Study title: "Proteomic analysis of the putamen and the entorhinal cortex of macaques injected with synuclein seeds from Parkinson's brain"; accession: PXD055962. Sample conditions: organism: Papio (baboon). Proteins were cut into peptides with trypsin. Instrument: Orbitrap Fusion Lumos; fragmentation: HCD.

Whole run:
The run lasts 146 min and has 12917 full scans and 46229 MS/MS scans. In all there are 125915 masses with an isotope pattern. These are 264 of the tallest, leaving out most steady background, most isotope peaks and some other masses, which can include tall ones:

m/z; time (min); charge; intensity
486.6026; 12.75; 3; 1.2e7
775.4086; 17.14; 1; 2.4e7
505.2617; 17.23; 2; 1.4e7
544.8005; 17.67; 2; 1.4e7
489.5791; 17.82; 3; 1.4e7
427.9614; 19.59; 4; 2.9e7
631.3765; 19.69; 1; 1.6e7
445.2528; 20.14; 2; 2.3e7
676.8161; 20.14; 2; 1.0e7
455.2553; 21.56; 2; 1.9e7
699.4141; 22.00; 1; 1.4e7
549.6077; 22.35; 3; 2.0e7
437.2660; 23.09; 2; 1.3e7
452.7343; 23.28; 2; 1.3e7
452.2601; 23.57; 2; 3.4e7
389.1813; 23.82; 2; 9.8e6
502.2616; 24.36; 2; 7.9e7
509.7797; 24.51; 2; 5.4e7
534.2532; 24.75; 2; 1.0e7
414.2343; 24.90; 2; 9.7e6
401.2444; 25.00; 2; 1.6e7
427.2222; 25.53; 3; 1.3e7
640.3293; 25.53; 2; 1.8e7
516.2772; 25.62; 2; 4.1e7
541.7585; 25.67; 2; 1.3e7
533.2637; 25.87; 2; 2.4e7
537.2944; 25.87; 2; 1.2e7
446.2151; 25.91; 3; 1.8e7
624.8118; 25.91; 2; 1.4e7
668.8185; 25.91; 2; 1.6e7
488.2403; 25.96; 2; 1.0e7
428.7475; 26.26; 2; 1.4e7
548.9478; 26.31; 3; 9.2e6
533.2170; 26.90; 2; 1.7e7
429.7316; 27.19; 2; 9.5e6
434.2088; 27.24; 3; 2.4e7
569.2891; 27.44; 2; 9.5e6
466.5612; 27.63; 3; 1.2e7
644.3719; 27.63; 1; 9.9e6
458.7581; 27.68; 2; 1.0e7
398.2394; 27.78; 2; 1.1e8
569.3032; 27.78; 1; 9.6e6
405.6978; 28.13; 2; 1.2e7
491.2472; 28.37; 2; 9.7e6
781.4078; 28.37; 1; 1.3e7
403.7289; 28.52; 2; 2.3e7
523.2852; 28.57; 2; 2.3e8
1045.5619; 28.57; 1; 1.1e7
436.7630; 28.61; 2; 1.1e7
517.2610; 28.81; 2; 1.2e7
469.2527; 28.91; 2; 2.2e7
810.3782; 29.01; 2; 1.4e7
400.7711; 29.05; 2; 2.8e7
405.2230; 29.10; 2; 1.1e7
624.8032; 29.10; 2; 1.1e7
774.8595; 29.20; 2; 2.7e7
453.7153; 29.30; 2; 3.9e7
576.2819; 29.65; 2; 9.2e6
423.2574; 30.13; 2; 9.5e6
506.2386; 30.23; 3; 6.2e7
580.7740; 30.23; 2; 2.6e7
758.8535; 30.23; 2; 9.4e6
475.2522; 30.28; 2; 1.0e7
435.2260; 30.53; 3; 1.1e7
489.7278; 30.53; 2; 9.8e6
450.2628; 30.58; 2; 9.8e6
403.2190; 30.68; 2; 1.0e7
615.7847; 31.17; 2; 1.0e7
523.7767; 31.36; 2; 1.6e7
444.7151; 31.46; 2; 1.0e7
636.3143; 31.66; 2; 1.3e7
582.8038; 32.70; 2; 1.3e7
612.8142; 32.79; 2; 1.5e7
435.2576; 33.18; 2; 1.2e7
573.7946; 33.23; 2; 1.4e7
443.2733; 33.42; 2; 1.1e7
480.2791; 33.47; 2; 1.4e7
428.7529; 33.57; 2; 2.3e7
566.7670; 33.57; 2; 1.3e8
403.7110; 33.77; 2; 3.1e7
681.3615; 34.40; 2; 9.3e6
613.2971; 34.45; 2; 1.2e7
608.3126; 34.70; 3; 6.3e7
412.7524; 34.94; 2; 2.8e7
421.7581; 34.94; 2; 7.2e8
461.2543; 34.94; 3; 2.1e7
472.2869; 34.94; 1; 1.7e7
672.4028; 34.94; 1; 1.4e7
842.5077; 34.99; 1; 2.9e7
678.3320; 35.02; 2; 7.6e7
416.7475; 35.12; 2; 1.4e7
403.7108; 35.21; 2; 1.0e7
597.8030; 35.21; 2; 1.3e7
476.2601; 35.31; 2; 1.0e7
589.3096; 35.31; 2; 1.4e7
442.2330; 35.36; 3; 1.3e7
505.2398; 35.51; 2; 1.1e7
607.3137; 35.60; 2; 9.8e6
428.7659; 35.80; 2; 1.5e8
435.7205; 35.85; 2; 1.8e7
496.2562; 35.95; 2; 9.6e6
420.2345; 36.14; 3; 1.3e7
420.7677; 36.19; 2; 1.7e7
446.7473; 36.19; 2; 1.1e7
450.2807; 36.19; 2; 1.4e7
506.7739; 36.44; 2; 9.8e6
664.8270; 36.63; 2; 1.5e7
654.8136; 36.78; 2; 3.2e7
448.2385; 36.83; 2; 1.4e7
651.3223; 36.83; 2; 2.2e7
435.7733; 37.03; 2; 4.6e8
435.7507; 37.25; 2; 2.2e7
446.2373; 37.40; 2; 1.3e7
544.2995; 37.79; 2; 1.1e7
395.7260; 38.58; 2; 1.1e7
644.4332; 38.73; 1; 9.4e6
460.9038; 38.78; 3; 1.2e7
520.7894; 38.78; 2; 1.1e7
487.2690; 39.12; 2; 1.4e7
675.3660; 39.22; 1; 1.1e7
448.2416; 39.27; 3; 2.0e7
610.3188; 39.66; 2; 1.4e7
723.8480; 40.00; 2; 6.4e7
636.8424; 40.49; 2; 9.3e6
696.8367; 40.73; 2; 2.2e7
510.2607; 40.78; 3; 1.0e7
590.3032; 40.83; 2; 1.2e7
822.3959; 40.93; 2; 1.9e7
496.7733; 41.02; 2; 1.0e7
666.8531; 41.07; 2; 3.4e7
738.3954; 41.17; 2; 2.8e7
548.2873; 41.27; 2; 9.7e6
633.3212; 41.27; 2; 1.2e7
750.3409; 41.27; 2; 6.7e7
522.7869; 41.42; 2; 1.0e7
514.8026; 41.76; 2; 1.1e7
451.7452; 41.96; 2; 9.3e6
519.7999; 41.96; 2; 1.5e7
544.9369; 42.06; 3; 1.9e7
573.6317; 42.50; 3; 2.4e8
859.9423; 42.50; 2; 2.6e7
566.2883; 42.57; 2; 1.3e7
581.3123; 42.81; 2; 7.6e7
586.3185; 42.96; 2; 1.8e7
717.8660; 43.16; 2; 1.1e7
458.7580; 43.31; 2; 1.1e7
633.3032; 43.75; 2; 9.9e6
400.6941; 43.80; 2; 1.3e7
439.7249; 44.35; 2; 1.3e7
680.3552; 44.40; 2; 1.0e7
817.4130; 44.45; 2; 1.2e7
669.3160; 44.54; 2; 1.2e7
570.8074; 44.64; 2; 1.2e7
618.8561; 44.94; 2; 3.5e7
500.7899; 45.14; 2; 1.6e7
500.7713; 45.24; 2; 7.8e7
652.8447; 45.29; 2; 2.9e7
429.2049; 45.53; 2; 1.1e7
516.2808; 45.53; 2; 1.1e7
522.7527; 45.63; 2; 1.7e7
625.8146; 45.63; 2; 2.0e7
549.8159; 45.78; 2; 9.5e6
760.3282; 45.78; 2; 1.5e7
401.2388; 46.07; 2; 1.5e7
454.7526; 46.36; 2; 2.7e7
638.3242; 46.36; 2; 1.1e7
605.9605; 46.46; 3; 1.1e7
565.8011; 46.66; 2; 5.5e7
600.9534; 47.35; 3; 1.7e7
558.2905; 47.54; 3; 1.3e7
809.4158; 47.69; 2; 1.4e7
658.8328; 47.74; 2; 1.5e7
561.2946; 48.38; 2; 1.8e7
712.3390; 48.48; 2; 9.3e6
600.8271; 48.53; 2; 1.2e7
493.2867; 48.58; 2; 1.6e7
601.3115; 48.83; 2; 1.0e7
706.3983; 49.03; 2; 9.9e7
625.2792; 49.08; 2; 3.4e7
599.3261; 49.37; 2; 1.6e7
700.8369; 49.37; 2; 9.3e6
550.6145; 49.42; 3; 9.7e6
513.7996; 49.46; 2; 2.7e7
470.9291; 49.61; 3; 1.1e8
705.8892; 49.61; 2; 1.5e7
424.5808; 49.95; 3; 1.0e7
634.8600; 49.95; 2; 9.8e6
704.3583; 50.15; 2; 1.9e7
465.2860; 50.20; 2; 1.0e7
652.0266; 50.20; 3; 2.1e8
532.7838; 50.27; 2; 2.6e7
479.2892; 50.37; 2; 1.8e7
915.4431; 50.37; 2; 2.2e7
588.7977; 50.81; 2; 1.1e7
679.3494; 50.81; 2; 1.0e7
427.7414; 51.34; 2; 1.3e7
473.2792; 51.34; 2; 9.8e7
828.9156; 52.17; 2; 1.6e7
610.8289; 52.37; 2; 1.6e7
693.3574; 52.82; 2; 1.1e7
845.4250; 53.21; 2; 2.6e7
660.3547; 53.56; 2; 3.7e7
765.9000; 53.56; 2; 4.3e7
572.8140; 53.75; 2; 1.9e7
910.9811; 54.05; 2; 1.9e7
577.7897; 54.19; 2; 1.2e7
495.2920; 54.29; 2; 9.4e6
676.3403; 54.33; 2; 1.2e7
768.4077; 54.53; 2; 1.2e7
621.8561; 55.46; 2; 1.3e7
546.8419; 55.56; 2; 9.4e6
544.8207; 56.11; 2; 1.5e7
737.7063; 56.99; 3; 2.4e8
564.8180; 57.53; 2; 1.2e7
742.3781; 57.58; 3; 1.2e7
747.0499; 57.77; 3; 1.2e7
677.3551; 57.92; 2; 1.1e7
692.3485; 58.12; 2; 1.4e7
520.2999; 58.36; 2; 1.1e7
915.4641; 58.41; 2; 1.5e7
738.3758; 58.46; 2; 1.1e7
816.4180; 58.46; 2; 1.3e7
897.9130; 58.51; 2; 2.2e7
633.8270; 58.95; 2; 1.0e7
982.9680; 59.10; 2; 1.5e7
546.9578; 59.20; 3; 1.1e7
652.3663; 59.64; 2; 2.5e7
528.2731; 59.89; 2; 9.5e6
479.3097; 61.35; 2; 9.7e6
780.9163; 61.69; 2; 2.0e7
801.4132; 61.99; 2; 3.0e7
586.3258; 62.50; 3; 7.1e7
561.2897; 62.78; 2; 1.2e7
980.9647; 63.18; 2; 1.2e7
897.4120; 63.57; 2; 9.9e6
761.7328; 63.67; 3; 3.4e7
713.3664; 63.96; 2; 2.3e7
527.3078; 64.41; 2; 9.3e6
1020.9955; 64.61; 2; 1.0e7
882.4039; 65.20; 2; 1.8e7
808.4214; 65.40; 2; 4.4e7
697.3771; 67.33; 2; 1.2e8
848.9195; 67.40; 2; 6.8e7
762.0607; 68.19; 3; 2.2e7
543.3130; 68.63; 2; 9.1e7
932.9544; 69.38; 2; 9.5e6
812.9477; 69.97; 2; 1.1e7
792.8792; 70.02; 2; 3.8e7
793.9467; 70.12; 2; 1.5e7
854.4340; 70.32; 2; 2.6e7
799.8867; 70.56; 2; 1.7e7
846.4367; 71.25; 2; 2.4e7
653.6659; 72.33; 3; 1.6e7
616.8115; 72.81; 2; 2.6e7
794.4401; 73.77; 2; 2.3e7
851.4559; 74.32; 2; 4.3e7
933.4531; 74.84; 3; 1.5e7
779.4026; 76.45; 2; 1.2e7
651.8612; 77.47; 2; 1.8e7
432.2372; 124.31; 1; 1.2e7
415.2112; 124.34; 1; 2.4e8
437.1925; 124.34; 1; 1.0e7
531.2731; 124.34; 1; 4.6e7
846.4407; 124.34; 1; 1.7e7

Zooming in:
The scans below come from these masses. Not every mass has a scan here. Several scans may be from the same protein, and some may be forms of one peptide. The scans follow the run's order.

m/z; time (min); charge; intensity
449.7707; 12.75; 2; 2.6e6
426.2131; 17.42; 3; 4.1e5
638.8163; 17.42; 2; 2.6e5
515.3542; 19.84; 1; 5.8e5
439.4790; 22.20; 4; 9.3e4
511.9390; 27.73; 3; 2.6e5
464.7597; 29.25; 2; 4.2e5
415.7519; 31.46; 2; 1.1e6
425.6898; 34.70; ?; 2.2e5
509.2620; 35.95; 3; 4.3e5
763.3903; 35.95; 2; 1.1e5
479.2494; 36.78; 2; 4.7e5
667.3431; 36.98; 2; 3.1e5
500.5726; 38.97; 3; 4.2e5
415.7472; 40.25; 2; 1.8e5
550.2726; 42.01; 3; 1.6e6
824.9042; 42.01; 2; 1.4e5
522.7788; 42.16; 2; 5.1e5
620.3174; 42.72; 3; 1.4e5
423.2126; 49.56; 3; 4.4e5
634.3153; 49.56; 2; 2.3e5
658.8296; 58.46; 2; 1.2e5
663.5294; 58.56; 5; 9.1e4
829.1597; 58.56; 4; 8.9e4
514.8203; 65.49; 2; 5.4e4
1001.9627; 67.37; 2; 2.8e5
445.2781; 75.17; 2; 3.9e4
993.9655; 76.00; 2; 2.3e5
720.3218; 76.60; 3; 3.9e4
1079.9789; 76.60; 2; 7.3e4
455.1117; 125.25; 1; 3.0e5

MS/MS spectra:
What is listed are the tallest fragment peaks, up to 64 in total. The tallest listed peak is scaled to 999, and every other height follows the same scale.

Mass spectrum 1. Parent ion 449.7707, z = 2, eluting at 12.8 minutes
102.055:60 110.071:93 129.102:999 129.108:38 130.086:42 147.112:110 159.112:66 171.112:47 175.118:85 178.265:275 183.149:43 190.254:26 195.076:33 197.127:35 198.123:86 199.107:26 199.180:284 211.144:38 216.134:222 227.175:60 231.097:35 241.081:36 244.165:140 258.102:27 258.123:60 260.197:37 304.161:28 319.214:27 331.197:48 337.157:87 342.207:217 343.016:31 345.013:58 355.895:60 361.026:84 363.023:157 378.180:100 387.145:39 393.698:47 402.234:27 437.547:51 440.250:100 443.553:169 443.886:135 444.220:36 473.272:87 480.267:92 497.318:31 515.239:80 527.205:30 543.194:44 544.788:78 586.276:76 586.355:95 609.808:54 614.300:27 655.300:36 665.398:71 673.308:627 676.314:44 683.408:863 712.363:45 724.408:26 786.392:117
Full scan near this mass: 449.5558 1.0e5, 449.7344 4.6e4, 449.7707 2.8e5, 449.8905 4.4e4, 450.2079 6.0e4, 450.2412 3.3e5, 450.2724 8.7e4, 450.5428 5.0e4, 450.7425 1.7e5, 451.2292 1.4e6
Possible identities:
1. SKPLAASPK, 0.99
Source protein: Microtubule associated protein 1B (MAP1B, A0A096NBM8, Papio anubis)
What each peak is:
y1-H2O: 129.102
y1-NH3: 130.086
y1: 147.112
b2-H2O: 198.123
b2-NH3: 199.107
b2: 216.134
y2: 244.165
y3: 331.197
y7(2+): 342.207
y4: 402.234
internal PLAAS: 440.250
y5: 473.272
y6: 586.355
y7-H2O: 665.398
y7: 683.408

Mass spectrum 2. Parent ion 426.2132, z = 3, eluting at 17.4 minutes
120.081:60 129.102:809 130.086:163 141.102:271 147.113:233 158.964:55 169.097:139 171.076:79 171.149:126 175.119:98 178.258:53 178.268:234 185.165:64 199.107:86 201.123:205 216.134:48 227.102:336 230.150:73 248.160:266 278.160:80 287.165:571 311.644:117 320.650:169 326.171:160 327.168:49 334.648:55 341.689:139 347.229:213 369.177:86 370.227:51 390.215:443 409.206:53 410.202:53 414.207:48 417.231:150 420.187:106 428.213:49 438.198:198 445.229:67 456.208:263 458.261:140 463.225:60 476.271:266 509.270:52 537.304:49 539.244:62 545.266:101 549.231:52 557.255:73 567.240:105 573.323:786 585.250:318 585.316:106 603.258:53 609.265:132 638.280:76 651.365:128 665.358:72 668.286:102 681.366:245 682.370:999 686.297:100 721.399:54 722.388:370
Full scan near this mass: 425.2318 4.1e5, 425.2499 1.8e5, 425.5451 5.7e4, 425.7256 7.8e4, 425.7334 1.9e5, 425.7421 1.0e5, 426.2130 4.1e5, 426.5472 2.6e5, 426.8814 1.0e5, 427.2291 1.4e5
Possible identities:
1. ESKEETPEVTK, 0.99
Source protein: Microtubule associated protein 1B (MAP1B, A0A096NBM8, Papio anubis)
What each peak is:
y1-H2O: 129.102
y1-NH3: 130.086
y1: 147.113
y2-H2O: 230.150
y2: 248.160
y5-H2O(2+): 278.160
y5(2+): 287.165
internal PEV: 326.171
b3-H2O: 327.168
y3: 347.229
b4-H2O: 456.208
y4-H2O: 458.261
y4: 476.271
b10-NH3(2+): 557.255
y5: 573.323
b5-H2O: 585.250
b5: 603.258
b6-H2O: 686.297

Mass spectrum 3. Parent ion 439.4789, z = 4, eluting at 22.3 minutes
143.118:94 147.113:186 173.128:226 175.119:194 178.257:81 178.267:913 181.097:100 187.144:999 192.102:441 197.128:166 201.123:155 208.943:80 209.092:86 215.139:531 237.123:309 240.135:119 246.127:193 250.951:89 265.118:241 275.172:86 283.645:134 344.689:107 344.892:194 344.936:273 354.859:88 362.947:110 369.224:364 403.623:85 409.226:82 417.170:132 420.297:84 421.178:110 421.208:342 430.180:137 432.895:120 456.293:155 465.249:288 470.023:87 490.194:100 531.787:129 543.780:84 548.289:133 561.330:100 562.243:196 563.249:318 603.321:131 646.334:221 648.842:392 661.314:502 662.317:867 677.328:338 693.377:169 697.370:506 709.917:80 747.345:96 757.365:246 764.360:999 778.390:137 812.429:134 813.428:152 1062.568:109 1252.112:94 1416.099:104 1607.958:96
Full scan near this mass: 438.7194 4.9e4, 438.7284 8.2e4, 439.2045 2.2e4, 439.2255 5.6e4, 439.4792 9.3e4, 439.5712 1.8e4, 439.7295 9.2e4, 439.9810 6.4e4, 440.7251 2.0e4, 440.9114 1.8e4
Possible identities:
1. YTPPPHHIGKEEPRP, 0.90
Source protein: NADH dehydrogenase [ubiquinone] iron-sulfur protein 5 (A0A2I3LHV3, Papio anubis)
What each peak is:
a2: 237.123
b2: 265.118
y9(3+): 354.859
y3: 369.224
y11(3+): 432.895
y12(3+): 465.249
y9(2+): 531.787
y11(2+): 648.842
y12(2+): 697.370
y7: 812.429
y9: 1062.568

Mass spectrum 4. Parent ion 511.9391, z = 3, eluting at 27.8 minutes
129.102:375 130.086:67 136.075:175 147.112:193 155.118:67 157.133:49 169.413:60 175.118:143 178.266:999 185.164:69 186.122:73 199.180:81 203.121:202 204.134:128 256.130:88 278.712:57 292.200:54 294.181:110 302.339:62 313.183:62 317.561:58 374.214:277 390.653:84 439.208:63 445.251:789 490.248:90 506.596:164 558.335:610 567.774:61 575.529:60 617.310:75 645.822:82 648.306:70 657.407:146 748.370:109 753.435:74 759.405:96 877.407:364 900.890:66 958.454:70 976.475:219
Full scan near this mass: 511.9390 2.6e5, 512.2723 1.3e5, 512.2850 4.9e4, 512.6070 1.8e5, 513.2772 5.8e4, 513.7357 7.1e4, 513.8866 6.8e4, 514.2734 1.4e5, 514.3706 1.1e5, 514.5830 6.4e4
Possible identities:
1. VMSK(+57.02)SSAEVIAQAR, 0.25
2. (+57.02)-VMSKSSAEVIAQAR, 0.10
Source protein: Dihydropyrimidinase-related protein 2 (DPYSL2, A0A096NZ33, Papio anubis), if the peptide is right
What each peak is (best match):
y1: 175.118
a2: 203.121
y3: 374.214
b8(2+): 439.208
y4: 445.251
y5: 558.335
y6: 657.407
b7: 748.370
b8: 877.407
b9: 976.475

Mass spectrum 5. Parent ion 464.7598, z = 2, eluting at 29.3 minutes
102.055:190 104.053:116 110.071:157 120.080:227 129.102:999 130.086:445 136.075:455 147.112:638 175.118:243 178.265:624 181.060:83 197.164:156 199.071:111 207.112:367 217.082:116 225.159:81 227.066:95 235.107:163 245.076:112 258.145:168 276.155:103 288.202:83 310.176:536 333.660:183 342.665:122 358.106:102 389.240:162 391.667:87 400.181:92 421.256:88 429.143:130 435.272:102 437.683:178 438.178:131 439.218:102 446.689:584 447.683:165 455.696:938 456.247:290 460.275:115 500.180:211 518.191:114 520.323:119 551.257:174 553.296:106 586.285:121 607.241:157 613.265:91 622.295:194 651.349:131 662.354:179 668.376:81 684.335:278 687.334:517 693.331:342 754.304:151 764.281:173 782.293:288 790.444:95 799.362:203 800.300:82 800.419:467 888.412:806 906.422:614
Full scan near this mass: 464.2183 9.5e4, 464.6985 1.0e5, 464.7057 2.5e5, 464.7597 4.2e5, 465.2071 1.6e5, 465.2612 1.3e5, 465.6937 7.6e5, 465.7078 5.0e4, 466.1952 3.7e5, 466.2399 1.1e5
Possible identities:
1. KLTFEYK, 0.99
Source protein: Serine/threonine-protein phosphatase 2A activator (PPP2R4, B0CM96, Papio anubis)
What each peak is:
immonium E: 102.055
immonium F: 120.080
y1-H2O: 129.102
y1-NH3: 130.086
immonium Y: 136.075
y1: 147.112
b2-NH3: 225.159
y2: 310.176
y3: 439.218
prec-NH3(2+): 456.247
y4: 586.285
y5: 687.334
y6: 800.419

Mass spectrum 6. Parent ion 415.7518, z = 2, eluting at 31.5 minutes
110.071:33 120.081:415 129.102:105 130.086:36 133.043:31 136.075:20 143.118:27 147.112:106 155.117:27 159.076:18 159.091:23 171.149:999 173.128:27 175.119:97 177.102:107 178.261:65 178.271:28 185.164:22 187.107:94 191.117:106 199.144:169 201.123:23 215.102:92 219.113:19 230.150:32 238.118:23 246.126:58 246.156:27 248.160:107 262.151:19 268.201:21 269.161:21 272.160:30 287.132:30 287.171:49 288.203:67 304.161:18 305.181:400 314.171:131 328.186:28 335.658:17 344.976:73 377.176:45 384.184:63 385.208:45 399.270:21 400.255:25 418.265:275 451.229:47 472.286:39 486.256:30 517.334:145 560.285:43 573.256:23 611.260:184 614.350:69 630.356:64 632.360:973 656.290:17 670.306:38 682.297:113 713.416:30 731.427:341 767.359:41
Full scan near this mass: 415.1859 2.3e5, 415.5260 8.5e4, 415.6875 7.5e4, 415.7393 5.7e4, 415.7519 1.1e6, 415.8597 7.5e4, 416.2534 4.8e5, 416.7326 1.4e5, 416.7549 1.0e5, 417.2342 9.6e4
Possible identities:
1. VVDVIGTK, 0.99
Source protein: Protein kinase cAMP-dependent type II regulatory subunit beta (PRKAR2B, A0A096NGU8, Papio anubis)
What each peak is:
y1-H2O: 129.102
y1-NH3: 130.086
y1: 147.112
internal GT: 159.076
a2: 171.149
internal VD-CO: 187.107
b2: 199.144
y4-NH3(2+): 201.123
internal VD: 215.102
y2-H2O: 230.150
y2: 248.160
internal IGT: 272.160
y3-H2O: 287.171
y3: 305.181
b3: 314.171
internal DVI: 328.186
internal DVIG: 385.208
y4-H2O: 400.255
y4: 418.265
y5: 517.334
y6-H2O: 614.350
y6: 632.360
y7-H2O: 713.416
y7: 731.427

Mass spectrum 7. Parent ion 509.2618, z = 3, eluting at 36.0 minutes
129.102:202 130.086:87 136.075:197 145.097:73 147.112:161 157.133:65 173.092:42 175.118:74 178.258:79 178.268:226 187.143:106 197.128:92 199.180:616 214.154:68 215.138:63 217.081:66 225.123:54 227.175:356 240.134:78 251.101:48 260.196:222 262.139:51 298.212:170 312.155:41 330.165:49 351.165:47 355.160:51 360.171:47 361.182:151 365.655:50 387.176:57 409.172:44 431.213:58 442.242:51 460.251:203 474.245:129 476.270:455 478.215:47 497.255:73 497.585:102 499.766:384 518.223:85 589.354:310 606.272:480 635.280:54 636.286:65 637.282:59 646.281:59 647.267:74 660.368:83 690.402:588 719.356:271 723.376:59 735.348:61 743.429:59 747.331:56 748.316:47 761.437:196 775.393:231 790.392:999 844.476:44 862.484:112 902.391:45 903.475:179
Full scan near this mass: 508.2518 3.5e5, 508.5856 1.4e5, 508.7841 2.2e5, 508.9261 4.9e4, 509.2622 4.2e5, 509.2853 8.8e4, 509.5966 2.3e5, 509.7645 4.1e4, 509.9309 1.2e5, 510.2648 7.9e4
Possible identities:
1. QKDYETATLSEIK, 0.99
Source protein: Actinin alpha 1 (ACTN1, A0A2I3MIV3, Papio anubis)
What each peak is:
y1-H2O: 129.102
y1-NH3: 130.086
immonium Y: 136.075
y1: 147.112
b2-NH3: 240.134
y2: 260.196
internal LSE-H2O: 312.155
internal LSE: 330.165
b3-NH3: 355.160
internal TLSE: 431.213
y4: 476.270
b4-NH3: 518.223
y5: 589.354
b5-H2O: 646.281
b5-NH3: 647.267
y6: 690.402
y7-H2O: 743.429
b6-H2O: 747.331
b6-NH3: 748.316
y7: 761.437
y8-H2O: 844.476
y8: 862.484
Likely co-fragmented peptide: QLDSIVGER, 2+, precursor 508.77. Ions: y1 175.118, y3 361.182, y4 460.251, y6 660.368, y7 775.393

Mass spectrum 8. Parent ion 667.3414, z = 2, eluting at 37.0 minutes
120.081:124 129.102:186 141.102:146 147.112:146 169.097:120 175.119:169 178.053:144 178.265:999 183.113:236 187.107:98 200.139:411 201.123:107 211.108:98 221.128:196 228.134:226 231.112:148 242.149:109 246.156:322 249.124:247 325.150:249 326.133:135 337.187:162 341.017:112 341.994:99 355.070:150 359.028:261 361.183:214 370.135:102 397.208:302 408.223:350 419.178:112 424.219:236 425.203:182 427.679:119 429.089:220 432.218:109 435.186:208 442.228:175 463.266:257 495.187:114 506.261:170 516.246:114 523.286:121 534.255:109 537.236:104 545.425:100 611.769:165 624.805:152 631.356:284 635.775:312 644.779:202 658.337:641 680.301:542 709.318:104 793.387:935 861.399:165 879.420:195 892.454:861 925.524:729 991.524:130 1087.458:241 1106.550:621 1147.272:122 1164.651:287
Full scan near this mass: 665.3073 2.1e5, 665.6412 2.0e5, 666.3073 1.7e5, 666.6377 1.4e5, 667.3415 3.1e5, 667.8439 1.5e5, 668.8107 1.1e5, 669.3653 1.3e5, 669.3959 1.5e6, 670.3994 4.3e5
Possible identities:
1. QVDVVITC(+57.02)TGNK, 0.99
Source protein: Adenosylhomocysteinase like 1 (AHCYL1, A0A2I3M6A6, Papio anubis)
What each peak is:
y1-H2O: 129.102
y1: 147.112
a2: 200.139
b2-NH3: 211.108
b2: 228.134
b3-H2O: 325.150
b3-NH3: 326.133
b4-H2O: 424.219
b4-NH3: 425.203
b4: 442.228
b5-H2O: 523.286
prec-H2O(2+): 658.337
y6: 680.301
y7: 793.387
y8: 892.454
y9: 991.524
y10: 1106.550

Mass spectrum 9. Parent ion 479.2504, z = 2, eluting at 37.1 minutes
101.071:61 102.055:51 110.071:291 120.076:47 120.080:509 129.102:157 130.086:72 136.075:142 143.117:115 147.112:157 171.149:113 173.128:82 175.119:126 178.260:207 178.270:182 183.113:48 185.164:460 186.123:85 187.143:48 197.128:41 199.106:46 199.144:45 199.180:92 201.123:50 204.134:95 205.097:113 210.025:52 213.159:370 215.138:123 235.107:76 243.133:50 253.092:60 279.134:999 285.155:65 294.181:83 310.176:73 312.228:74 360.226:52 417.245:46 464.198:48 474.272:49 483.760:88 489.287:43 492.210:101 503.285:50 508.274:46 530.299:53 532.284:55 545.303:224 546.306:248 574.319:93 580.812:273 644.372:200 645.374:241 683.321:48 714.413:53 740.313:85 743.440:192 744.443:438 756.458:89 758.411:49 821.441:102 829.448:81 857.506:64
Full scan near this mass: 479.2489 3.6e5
Possible identities: unidentified
Several fragments fit a peptide of similar m/z: LVVVGAGGVGK, 2+, precursor 478.30. Ions: y1 147.112, y2 204.134, b2 213.159, b3 312.228, y4 360.226, y5 417.245, y7 545.303, y8 644.372, y9 743.440

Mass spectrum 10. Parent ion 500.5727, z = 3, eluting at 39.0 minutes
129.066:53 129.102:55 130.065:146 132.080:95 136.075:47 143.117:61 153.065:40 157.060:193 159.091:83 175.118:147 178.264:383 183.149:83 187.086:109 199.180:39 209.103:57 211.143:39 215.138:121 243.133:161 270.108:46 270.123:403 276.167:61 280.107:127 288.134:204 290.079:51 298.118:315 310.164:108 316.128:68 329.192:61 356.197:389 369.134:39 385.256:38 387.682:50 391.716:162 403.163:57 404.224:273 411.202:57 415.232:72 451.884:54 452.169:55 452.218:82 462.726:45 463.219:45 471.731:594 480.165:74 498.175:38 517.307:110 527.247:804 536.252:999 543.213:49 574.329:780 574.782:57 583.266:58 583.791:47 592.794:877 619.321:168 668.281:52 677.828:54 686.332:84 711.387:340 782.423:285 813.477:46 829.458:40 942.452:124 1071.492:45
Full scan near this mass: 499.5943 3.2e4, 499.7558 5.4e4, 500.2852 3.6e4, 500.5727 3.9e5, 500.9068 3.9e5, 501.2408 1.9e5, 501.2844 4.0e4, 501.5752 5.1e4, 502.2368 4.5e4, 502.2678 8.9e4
Possible identities:
1. EWIEC(+57.02)AHGIGATR, 0.99
Source protein: NADH dehydrogenase [ubiquinone] iron-sulfur protein 5 (A0A2I3LHV3, Papio anubis)
What each peak is:
internal GA: 129.066
immonium W: 159.091
y1: 175.118
internal AH: 209.103
internal IE-CO: 215.138
internal IE: 243.133
y2: 276.167
a2: 288.134
internal EC(+57.02): 290.079
b2-H2O: 298.118
b2: 316.128
y3-H2O: 329.192
y7(2+): 356.197
internal C(+57.02)AH: 369.134
y8(2+): 391.716
internal IEC(+57.02): 403.163
y4: 404.224
b3-H2O: 411.202
y9-H2O(2+): 462.726
y9-NH3(2+): 463.219
y9(2+): 471.731
internal EC(+57.02)AH: 498.175
y5: 517.307
y10-H2O(2+): 527.247
y10(2+): 536.252
y6: 574.329
y11-H2O(2+): 583.791
y11(2+): 592.794
y7: 711.387
y8: 782.423
y9: 942.452
y10: 1071.492

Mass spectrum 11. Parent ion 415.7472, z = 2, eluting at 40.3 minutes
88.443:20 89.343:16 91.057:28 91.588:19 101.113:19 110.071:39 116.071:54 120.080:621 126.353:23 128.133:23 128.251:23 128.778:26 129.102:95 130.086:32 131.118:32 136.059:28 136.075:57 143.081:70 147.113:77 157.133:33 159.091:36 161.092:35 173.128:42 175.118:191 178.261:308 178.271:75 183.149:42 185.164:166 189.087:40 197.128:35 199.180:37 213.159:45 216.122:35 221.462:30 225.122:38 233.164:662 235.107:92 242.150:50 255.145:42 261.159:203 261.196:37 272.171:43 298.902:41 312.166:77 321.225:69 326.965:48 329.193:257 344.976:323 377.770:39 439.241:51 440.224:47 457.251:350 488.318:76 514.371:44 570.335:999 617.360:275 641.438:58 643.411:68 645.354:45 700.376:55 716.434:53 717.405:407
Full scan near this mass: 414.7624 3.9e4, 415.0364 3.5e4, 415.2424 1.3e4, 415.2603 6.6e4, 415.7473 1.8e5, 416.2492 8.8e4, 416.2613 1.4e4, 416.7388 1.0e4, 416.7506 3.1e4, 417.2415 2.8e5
Possible identities:
1. LFLQGPR, 0.99
Source protein: Pyruvate carboxylase (PC, A0A8J8YQ21, Papio anubis)
What each peak is:
immonium F: 120.080
y1: 175.118
a2: 233.164
internal LQ: 242.150
y2-NH3: 255.145
b2: 261.159
y2: 272.171
y3-NH3: 312.166
y3: 329.193
y4-H2O: 439.241
y4-NH3: 440.224
y4: 457.251
y5: 570.335
y6-NH3: 700.376
y6: 717.405

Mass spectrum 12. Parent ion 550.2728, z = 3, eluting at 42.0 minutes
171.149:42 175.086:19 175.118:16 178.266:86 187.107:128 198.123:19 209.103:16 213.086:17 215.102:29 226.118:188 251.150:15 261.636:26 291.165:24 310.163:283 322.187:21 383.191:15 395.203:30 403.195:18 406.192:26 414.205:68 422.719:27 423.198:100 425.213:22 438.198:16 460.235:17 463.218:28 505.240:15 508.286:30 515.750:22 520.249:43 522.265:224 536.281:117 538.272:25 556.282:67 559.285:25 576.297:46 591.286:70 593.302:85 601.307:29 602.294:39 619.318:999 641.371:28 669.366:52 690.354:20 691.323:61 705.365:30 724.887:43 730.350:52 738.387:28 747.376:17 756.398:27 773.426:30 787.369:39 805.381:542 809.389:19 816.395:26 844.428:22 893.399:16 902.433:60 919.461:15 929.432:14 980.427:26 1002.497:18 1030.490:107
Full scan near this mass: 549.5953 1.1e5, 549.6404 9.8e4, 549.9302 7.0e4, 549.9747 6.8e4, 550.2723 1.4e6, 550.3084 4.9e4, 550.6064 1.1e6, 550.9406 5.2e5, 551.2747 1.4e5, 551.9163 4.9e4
Possible identities:
1. DVAHLGPDPQPPYSR, 0.99
Source protein: Dihydropyrimidinase-related protein 2 (DPYSL2, A0A096NZ33, Papio anubis)
What each peak is:
y1: 175.118
a2: 187.107
internal PQ-CO: 198.123
internal AH: 209.103
internal PD: 213.086
b2: 215.102
internal PQ: 226.118
internal HL: 251.150
y4(2+): 261.636
y5(2+): 310.163
internal AHL: 322.187
internal LGPD: 383.191
a4: 395.203
b8(2+): 403.195
y7-NH3(2+): 414.205
y7(2+): 422.719
b4: 423.198
y3: 425.213
internal PDPQ: 438.198
y4-NH3: 505.240
a5: 508.286
b10(2+): 515.750
y9-NH3(2+): 520.249
y4: 522.265
b5: 536.281
b6: 593.302
y5-H2O: 601.307
y5-NH3: 602.294
y5: 619.318
b7: 690.354
y6-NH3: 730.350
y6: 747.376
b8-H2O: 787.369
b8: 805.381
y7: 844.428
b9: 902.433
a10: 1002.497
b10: 1030.490

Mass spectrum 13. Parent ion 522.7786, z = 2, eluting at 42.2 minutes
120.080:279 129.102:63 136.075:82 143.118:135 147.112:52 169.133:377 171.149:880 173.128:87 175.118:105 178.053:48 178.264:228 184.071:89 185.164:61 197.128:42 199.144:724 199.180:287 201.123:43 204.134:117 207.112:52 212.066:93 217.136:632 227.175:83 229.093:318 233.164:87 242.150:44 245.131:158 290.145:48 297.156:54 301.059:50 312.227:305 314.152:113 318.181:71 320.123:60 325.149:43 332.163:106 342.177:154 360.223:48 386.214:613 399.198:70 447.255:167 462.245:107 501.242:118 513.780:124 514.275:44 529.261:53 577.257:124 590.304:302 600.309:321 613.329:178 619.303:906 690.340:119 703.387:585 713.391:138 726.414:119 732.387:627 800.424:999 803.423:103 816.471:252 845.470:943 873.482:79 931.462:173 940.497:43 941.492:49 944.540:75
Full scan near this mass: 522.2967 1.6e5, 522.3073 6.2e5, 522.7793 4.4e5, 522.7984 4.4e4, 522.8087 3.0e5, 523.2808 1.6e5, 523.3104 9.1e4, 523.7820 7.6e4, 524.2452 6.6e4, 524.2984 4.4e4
Possible identities:
1. IMSIVDPNR, 0.98
Source protein: Actinin alpha 1 (ACTN1, A0A2I3MIV3, Papio anubis)
What each peak is:
y1: 175.118
a2: 217.136
b2: 245.131
b3-H2O: 314.152
b3: 332.163
y3: 386.214
y4: 501.242
y5: 600.309
y6: 713.391
y7: 800.424
y8: 931.462

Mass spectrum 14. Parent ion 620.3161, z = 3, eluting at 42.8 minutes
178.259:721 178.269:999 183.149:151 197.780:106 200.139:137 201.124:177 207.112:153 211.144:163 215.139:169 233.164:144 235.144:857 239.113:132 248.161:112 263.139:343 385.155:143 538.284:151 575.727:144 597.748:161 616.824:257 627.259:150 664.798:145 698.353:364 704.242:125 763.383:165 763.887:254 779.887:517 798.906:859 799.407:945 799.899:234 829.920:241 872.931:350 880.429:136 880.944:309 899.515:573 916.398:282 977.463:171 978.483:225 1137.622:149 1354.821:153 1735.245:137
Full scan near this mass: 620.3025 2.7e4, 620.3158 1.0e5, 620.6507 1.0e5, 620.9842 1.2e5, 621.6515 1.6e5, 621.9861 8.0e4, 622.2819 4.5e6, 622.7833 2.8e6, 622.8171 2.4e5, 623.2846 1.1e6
Possible identities:
1. VYAC(+57.02)EVTHPGLSSPLTK, 0.90
Source protein: Immunoglobulin kappa constant (IGKC, A0A096NBJ2, Papio anubis)
What each peak is:
a2: 235.144
y2: 248.161
b2: 263.139
y14(2+): 763.383
y14(2+) 13C: 763.887
y15(2+): 798.906
y15(2+) 13C: 799.407
y16(2+): 880.429
y9: 899.515
y11: 1137.622

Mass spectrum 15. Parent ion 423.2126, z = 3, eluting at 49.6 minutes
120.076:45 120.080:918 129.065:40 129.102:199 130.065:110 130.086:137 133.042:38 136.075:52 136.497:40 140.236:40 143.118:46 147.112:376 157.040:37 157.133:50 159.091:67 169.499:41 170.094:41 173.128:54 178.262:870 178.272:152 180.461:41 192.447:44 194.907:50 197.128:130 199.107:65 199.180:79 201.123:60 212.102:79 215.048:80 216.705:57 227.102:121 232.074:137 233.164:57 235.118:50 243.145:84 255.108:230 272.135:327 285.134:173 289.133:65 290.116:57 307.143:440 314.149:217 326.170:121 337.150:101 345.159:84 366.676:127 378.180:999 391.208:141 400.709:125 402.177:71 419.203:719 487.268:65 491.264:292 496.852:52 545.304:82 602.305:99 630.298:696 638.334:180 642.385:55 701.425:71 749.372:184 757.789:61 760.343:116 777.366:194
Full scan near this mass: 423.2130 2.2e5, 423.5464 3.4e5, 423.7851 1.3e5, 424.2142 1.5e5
Possible identities:
1. DRFPNFLAC(+57.02)K, 0.99
Source protein: NADH dehydrogenase [ubiquinone] 1 beta subcomplex subunit 7 (NDUFB7, A0A0A0MU83, Papio anubis)
What each peak is:
immonium F: 120.080
y1-H2O: 129.102
y1-NH3: 130.086
immonium C(cam): 133.042
y1: 147.112
internal PN: 212.102
internal AC(+57.02): 232.074
b2-NH3: 255.108
b2: 272.135
y2-H2O: 289.133
y2-NH3: 290.116
y2: 307.143
internal LAC(+57.02): 345.159
y3: 378.180
a3: 391.208
b3-NH3: 402.177
b3: 419.203
y4: 491.264
a5: 602.305
b5: 630.298
y5: 638.334
a6: 749.372
b6-NH3: 760.343
b6: 777.366

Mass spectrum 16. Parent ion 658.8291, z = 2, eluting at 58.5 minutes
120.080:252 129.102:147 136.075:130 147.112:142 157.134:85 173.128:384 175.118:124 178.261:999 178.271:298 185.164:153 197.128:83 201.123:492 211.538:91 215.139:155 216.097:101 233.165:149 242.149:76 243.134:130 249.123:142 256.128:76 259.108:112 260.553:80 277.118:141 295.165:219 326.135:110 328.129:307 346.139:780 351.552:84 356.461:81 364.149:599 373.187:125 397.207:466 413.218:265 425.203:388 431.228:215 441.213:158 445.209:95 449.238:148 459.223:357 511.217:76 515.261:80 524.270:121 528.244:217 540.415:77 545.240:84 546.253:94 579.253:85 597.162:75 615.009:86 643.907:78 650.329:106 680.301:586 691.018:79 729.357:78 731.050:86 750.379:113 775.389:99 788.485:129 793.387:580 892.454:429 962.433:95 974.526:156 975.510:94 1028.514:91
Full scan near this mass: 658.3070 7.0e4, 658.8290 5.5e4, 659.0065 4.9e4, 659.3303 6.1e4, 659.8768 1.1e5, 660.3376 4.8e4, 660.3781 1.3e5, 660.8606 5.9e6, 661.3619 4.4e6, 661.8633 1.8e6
Relative to scan 8, the neutral mass is about 17.02 Da lighter. Recurring here: scan 8's y1, y6, y7 and y8. Moved by the same mass: that scan's b4 to 425.203.
Possible identities:
1. (-17.03)-QVDVVITC(+57.02)TGNK, 0.99
Source protein: Adenosylhomocysteinase like 1 (AHCYL1, A0A2I3M6A6, Papio anubis)
What each peak is:
y1-H2O: 129.102
y1: 147.112
b3: 326.135
a4: 397.207
b4: 425.203
b5: 524.270
y5: 579.253
y6: 680.301
y7: 793.387
y8: 892.454

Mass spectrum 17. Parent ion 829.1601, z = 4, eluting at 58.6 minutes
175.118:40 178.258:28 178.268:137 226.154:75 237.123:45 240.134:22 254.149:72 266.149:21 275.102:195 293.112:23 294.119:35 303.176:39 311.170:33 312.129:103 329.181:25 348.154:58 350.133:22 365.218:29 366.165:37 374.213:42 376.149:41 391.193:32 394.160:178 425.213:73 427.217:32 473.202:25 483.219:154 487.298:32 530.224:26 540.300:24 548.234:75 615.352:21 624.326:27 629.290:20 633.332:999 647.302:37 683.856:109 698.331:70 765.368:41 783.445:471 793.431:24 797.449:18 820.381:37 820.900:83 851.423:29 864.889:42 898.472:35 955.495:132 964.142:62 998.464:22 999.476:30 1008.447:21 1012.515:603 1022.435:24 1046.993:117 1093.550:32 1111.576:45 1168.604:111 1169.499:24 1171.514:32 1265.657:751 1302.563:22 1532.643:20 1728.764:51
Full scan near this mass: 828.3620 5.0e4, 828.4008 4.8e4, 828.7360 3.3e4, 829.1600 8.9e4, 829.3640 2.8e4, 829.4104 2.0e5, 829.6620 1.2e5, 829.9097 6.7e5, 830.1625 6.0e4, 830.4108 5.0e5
Possible identities:
1. SSHLPTEVIEKPPAVPVSFEFSDAKDDSER, 0.90
Source protein: Microtubule associated protein 1B (MAP1B, A0A096NBM8, Papio anubis)
What each peak is:
y1: 175.118
b3-H2O: 294.119
b3: 312.129
y6-H2O(2+): 366.165
y3: 391.193
b4: 425.213
y19(3+): 698.331
b15(2+): 793.431
y7: 820.381
b8: 851.423
y15(2+): 864.889
b25(3+): 898.472
y18(2+): 998.464
y9: 1022.435
y19(2+): 1046.993
b10: 1093.550
y10: 1169.499
y13: 1532.643
y15: 1728.764

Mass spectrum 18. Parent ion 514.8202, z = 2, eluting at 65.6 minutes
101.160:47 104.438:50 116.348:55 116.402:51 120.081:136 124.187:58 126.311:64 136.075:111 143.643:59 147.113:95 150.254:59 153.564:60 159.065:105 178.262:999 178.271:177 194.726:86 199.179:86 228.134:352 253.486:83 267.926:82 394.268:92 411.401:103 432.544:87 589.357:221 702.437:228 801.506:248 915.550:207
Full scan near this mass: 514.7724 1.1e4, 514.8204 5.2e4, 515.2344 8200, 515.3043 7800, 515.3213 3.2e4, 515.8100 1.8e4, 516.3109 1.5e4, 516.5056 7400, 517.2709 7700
Possible identities:
1. LNVLESLIK, 0.99
Source protein: Dystonin (DST, A0A8I5R645, Papio anubis)
What each peak is:
y1: 147.113
b2: 228.134
y5: 589.357
y6: 702.437
y7: 801.506
y8: 915.550

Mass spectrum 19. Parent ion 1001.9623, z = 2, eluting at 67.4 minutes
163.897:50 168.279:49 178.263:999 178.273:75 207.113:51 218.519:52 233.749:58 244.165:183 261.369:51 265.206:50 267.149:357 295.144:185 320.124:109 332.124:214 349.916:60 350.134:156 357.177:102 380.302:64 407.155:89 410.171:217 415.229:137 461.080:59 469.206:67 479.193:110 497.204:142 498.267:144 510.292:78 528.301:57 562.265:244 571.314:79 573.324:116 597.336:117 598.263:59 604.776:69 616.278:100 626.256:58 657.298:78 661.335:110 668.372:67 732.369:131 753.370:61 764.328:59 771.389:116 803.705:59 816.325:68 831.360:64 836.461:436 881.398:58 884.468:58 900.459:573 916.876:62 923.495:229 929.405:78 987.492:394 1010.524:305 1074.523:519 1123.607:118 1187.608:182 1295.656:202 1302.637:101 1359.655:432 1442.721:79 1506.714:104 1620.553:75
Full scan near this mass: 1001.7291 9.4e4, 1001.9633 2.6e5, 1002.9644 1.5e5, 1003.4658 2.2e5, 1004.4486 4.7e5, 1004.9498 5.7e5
Possible identities:
1. FFDSFGDLSSPAAVM(+15.99)GNPK, 0.99
Source protein: Hemoglobin subunit beta (HBB, Q9TSP1, Papio anubis) (or a close relative)
What each peak is:
y2: 244.165
a2: 267.149
b2: 295.144
internal FGD: 320.124
internal FDS-H2O: 332.124
internal FDS: 350.134
internal DSFG: 407.155
b3: 410.171
y4: 415.229
a4: 469.206
b4-H2O: 479.193
b4: 497.204
y5-CH4SO: 498.267
y5: 562.265
y6-CH4SO: 597.336
b5-H2O: 626.256
y6: 661.335
y7-CH4SO: 668.372
y7: 732.369
b7: 816.325
y9-CH4SO: 836.461
y9: 900.459
y10-CH4SO: 923.495
b8: 929.405
y10: 987.492
y11-CH4SO: 1010.524
y11: 1074.523
y12-CH4SO: 1123.607
y12: 1187.608
y14-CH4SO: 1295.656
y13: 1302.637
y14: 1359.655
y15-CH4SO: 1442.721
y15: 1506.714

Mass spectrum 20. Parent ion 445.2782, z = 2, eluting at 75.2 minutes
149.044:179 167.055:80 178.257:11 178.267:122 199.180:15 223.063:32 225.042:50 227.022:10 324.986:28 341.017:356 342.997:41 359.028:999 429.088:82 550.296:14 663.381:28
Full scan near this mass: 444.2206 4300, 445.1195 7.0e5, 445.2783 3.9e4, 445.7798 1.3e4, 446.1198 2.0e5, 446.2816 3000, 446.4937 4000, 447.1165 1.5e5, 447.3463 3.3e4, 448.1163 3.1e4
Possible identities:
1. LLLDLFR, 0.90
Source protein: Spermatogenesis-defective protein 39 homolog (VIPAS39, A0A2I3LU34, Papio anubis)
What each peak is:
a2: 199.180
y4: 550.296
y5: 663.381

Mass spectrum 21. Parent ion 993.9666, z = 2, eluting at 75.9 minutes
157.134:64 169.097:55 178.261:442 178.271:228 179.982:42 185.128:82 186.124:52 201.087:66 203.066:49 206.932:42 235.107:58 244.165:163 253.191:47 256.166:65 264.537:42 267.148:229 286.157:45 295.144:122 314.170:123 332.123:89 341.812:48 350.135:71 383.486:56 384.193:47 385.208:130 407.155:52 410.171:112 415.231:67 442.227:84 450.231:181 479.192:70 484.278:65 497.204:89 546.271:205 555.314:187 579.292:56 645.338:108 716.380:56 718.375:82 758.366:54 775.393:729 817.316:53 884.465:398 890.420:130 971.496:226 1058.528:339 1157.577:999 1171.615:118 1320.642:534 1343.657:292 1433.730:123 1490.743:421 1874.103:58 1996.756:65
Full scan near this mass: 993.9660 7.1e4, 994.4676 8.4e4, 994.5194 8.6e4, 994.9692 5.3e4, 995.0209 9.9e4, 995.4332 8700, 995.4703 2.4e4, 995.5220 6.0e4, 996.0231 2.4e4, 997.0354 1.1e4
Against scan 19, the neutral mass is about 15.99 Da lighter. Recurring here: scan 19's b2, b3, b4, y2 and y4. Moved by the same mass: scan 19's y5 to 546.271, y6 to 645.338, y7 to 716.380, y9 to 884.465, y10 to 971.496.
Possible identities:
1. FFDSFGDLSSPAAVMGNPK, 0.99
Source protein: Hemoglobin subunit beta (HBB, Q9TSP1, Papio anubis) (or a close relative)
What each peak is:
y2: 244.165
a2: 267.148
b2: 295.144
internal FDS-H2O: 332.123
internal FDS: 350.135
internal DSFG: 407.155
b3: 410.171
y4: 415.231
b4-H2O: 479.192
b4: 497.204
y5: 546.271
y6: 645.338
y7: 716.380
y9: 884.465
y10: 971.496
y11: 1058.528
y12: 1171.615
y14: 1343.657
y15: 1490.743
Likely co-fragmented peptide: AIAELGIYPAVDPLDSTSR, 2+, precursor 994.52. Ions: b2 185.128, b3 256.166, b4 385.208, y4 450.231, b6 555.314, y7 775.393, y8 890.420, y11 1157.577, y12 1320.642, y13 1433.730

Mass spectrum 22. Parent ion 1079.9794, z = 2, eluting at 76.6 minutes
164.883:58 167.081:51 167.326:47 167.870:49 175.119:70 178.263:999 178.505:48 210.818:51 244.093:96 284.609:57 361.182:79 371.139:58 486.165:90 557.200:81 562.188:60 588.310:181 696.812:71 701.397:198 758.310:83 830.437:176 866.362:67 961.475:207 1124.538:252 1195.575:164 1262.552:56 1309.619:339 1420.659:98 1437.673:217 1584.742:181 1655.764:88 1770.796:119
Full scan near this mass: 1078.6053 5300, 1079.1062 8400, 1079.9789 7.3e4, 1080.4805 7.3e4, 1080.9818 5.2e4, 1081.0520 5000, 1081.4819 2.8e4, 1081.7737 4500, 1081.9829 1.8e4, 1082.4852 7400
Possible identities:
1. EMQDAFQNAYMELGGLGER, 0.99
Source protein: Sodium/potassium-transporting ATPase subunit alpha (ATP1A2, A0A096ML67, Papio anubis)
What each peak is:
y1: 175.119
internal QD: 244.093
y3: 361.182
b3-H2O: 371.139
b4-H2O: 486.165
b5-H2O: 557.200
y6: 588.310
y7: 701.397
y8: 830.437
y9: 961.475
y10: 1124.538
y11: 1195.575
y12: 1309.619
y13-NH3: 1420.659
y13: 1437.673
y14: 1584.742
y16: 1770.796

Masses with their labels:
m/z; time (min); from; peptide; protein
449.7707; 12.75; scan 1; SKPLAASPK; MAP1B
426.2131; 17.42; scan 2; ESKEETPEVTK; MAP1B
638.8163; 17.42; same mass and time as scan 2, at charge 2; ESKEETPEVTK; MAP1B
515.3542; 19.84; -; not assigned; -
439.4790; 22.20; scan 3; YTPPPHHIGKEEPRP; NADH dehydrogenase [ubiquinone] iron-sulfur protein 5 (A0A2I3LHV3)
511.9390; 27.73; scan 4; VMSK(+57.02)SSAEVIAQAR (only a guess); DPYSL2, if the peptide is right
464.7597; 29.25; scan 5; KLTFEYK; PPP2R4
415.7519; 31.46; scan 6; VVDVIGTK; PRKAR2B
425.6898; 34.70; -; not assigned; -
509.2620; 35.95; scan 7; QKDYETATLSEIK; ACTN1
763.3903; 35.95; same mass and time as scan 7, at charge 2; QKDYETATLSEIK; ACTN1
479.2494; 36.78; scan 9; not assigned; -
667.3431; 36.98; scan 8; QVDVVITC(+57.02)TGNK; AHCYL1
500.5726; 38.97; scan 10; EWIEC(+57.02)AHGIGATR; NADH dehydrogenase [ubiquinone] iron-sulfur protein 5 (A0A2I3LHV3)
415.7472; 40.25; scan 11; LFLQGPR; Pyruvate carboxylase (A0A8J8YQ21)
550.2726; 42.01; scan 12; DVAHLGPDPQPPYSR; DPYSL2
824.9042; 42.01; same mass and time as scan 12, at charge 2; DVAHLGPDPQPPYSR; DPYSL2
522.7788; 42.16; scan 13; IMSIVDPNR; ACTN1
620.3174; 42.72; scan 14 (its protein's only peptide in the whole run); VYAC(+57.02)EVTHPGLSSPLTK; IGKC (rests on one peptide)
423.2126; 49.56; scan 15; DRFPNFLAC(+57.02)K; NDUFB7
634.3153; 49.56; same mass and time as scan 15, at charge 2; DRFPNFLAC(+57.02)K; NDUFB7
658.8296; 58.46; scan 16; (-17.03)-QVDVVITC(+57.02)TGNK; AHCYL1
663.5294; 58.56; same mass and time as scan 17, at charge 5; SSHLPTEVIEKPPAVPVSFEFSDAKDDSER; MAP1B
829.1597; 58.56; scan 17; SSHLPTEVIEKPPAVPVSFEFSDAKDDSER; MAP1B
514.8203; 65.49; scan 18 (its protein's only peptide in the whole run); LNVLESLIK; DST (rests on one peptide)
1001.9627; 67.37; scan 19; FFDSFGDLSSPAAVM(+15.99)GNPK; HBB (or a close relative)
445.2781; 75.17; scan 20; LLLDLFR; VIPAS39
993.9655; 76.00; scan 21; FFDSFGDLSSPAAVMGNPK; HBB (or a close relative)
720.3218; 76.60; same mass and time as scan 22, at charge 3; EMQDAFQNAYMELGGLGER; ATP1A2
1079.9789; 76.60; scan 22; EMQDAFQNAYMELGGLGER; ATP1A2
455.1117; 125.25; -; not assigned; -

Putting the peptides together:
- Scans 1, 2 and 17: 3 peptides of Microtubule associated protein 1B (MAP1B, A0A096NBM8, Papio anubis). These scans cover residues 676-686, 1461-1490 and 2381-2389 of its 2584 residues.
- Scans 3 and 10: 2 peptides of NADH dehydrogenase [ubiquinone] iron-sulfur protein 5 (A0A2I3LHV3, Papio anubis). These scans cover residues 39-51 and 92-106 of its 106 residues.
- Scans 7 and 13: 2 peptides of Actinin alpha 1 (ACTN1, A0A2I3MIV3, Papio anubis). These scans cover residues 419-431 and 973-981 of its 1070 residues.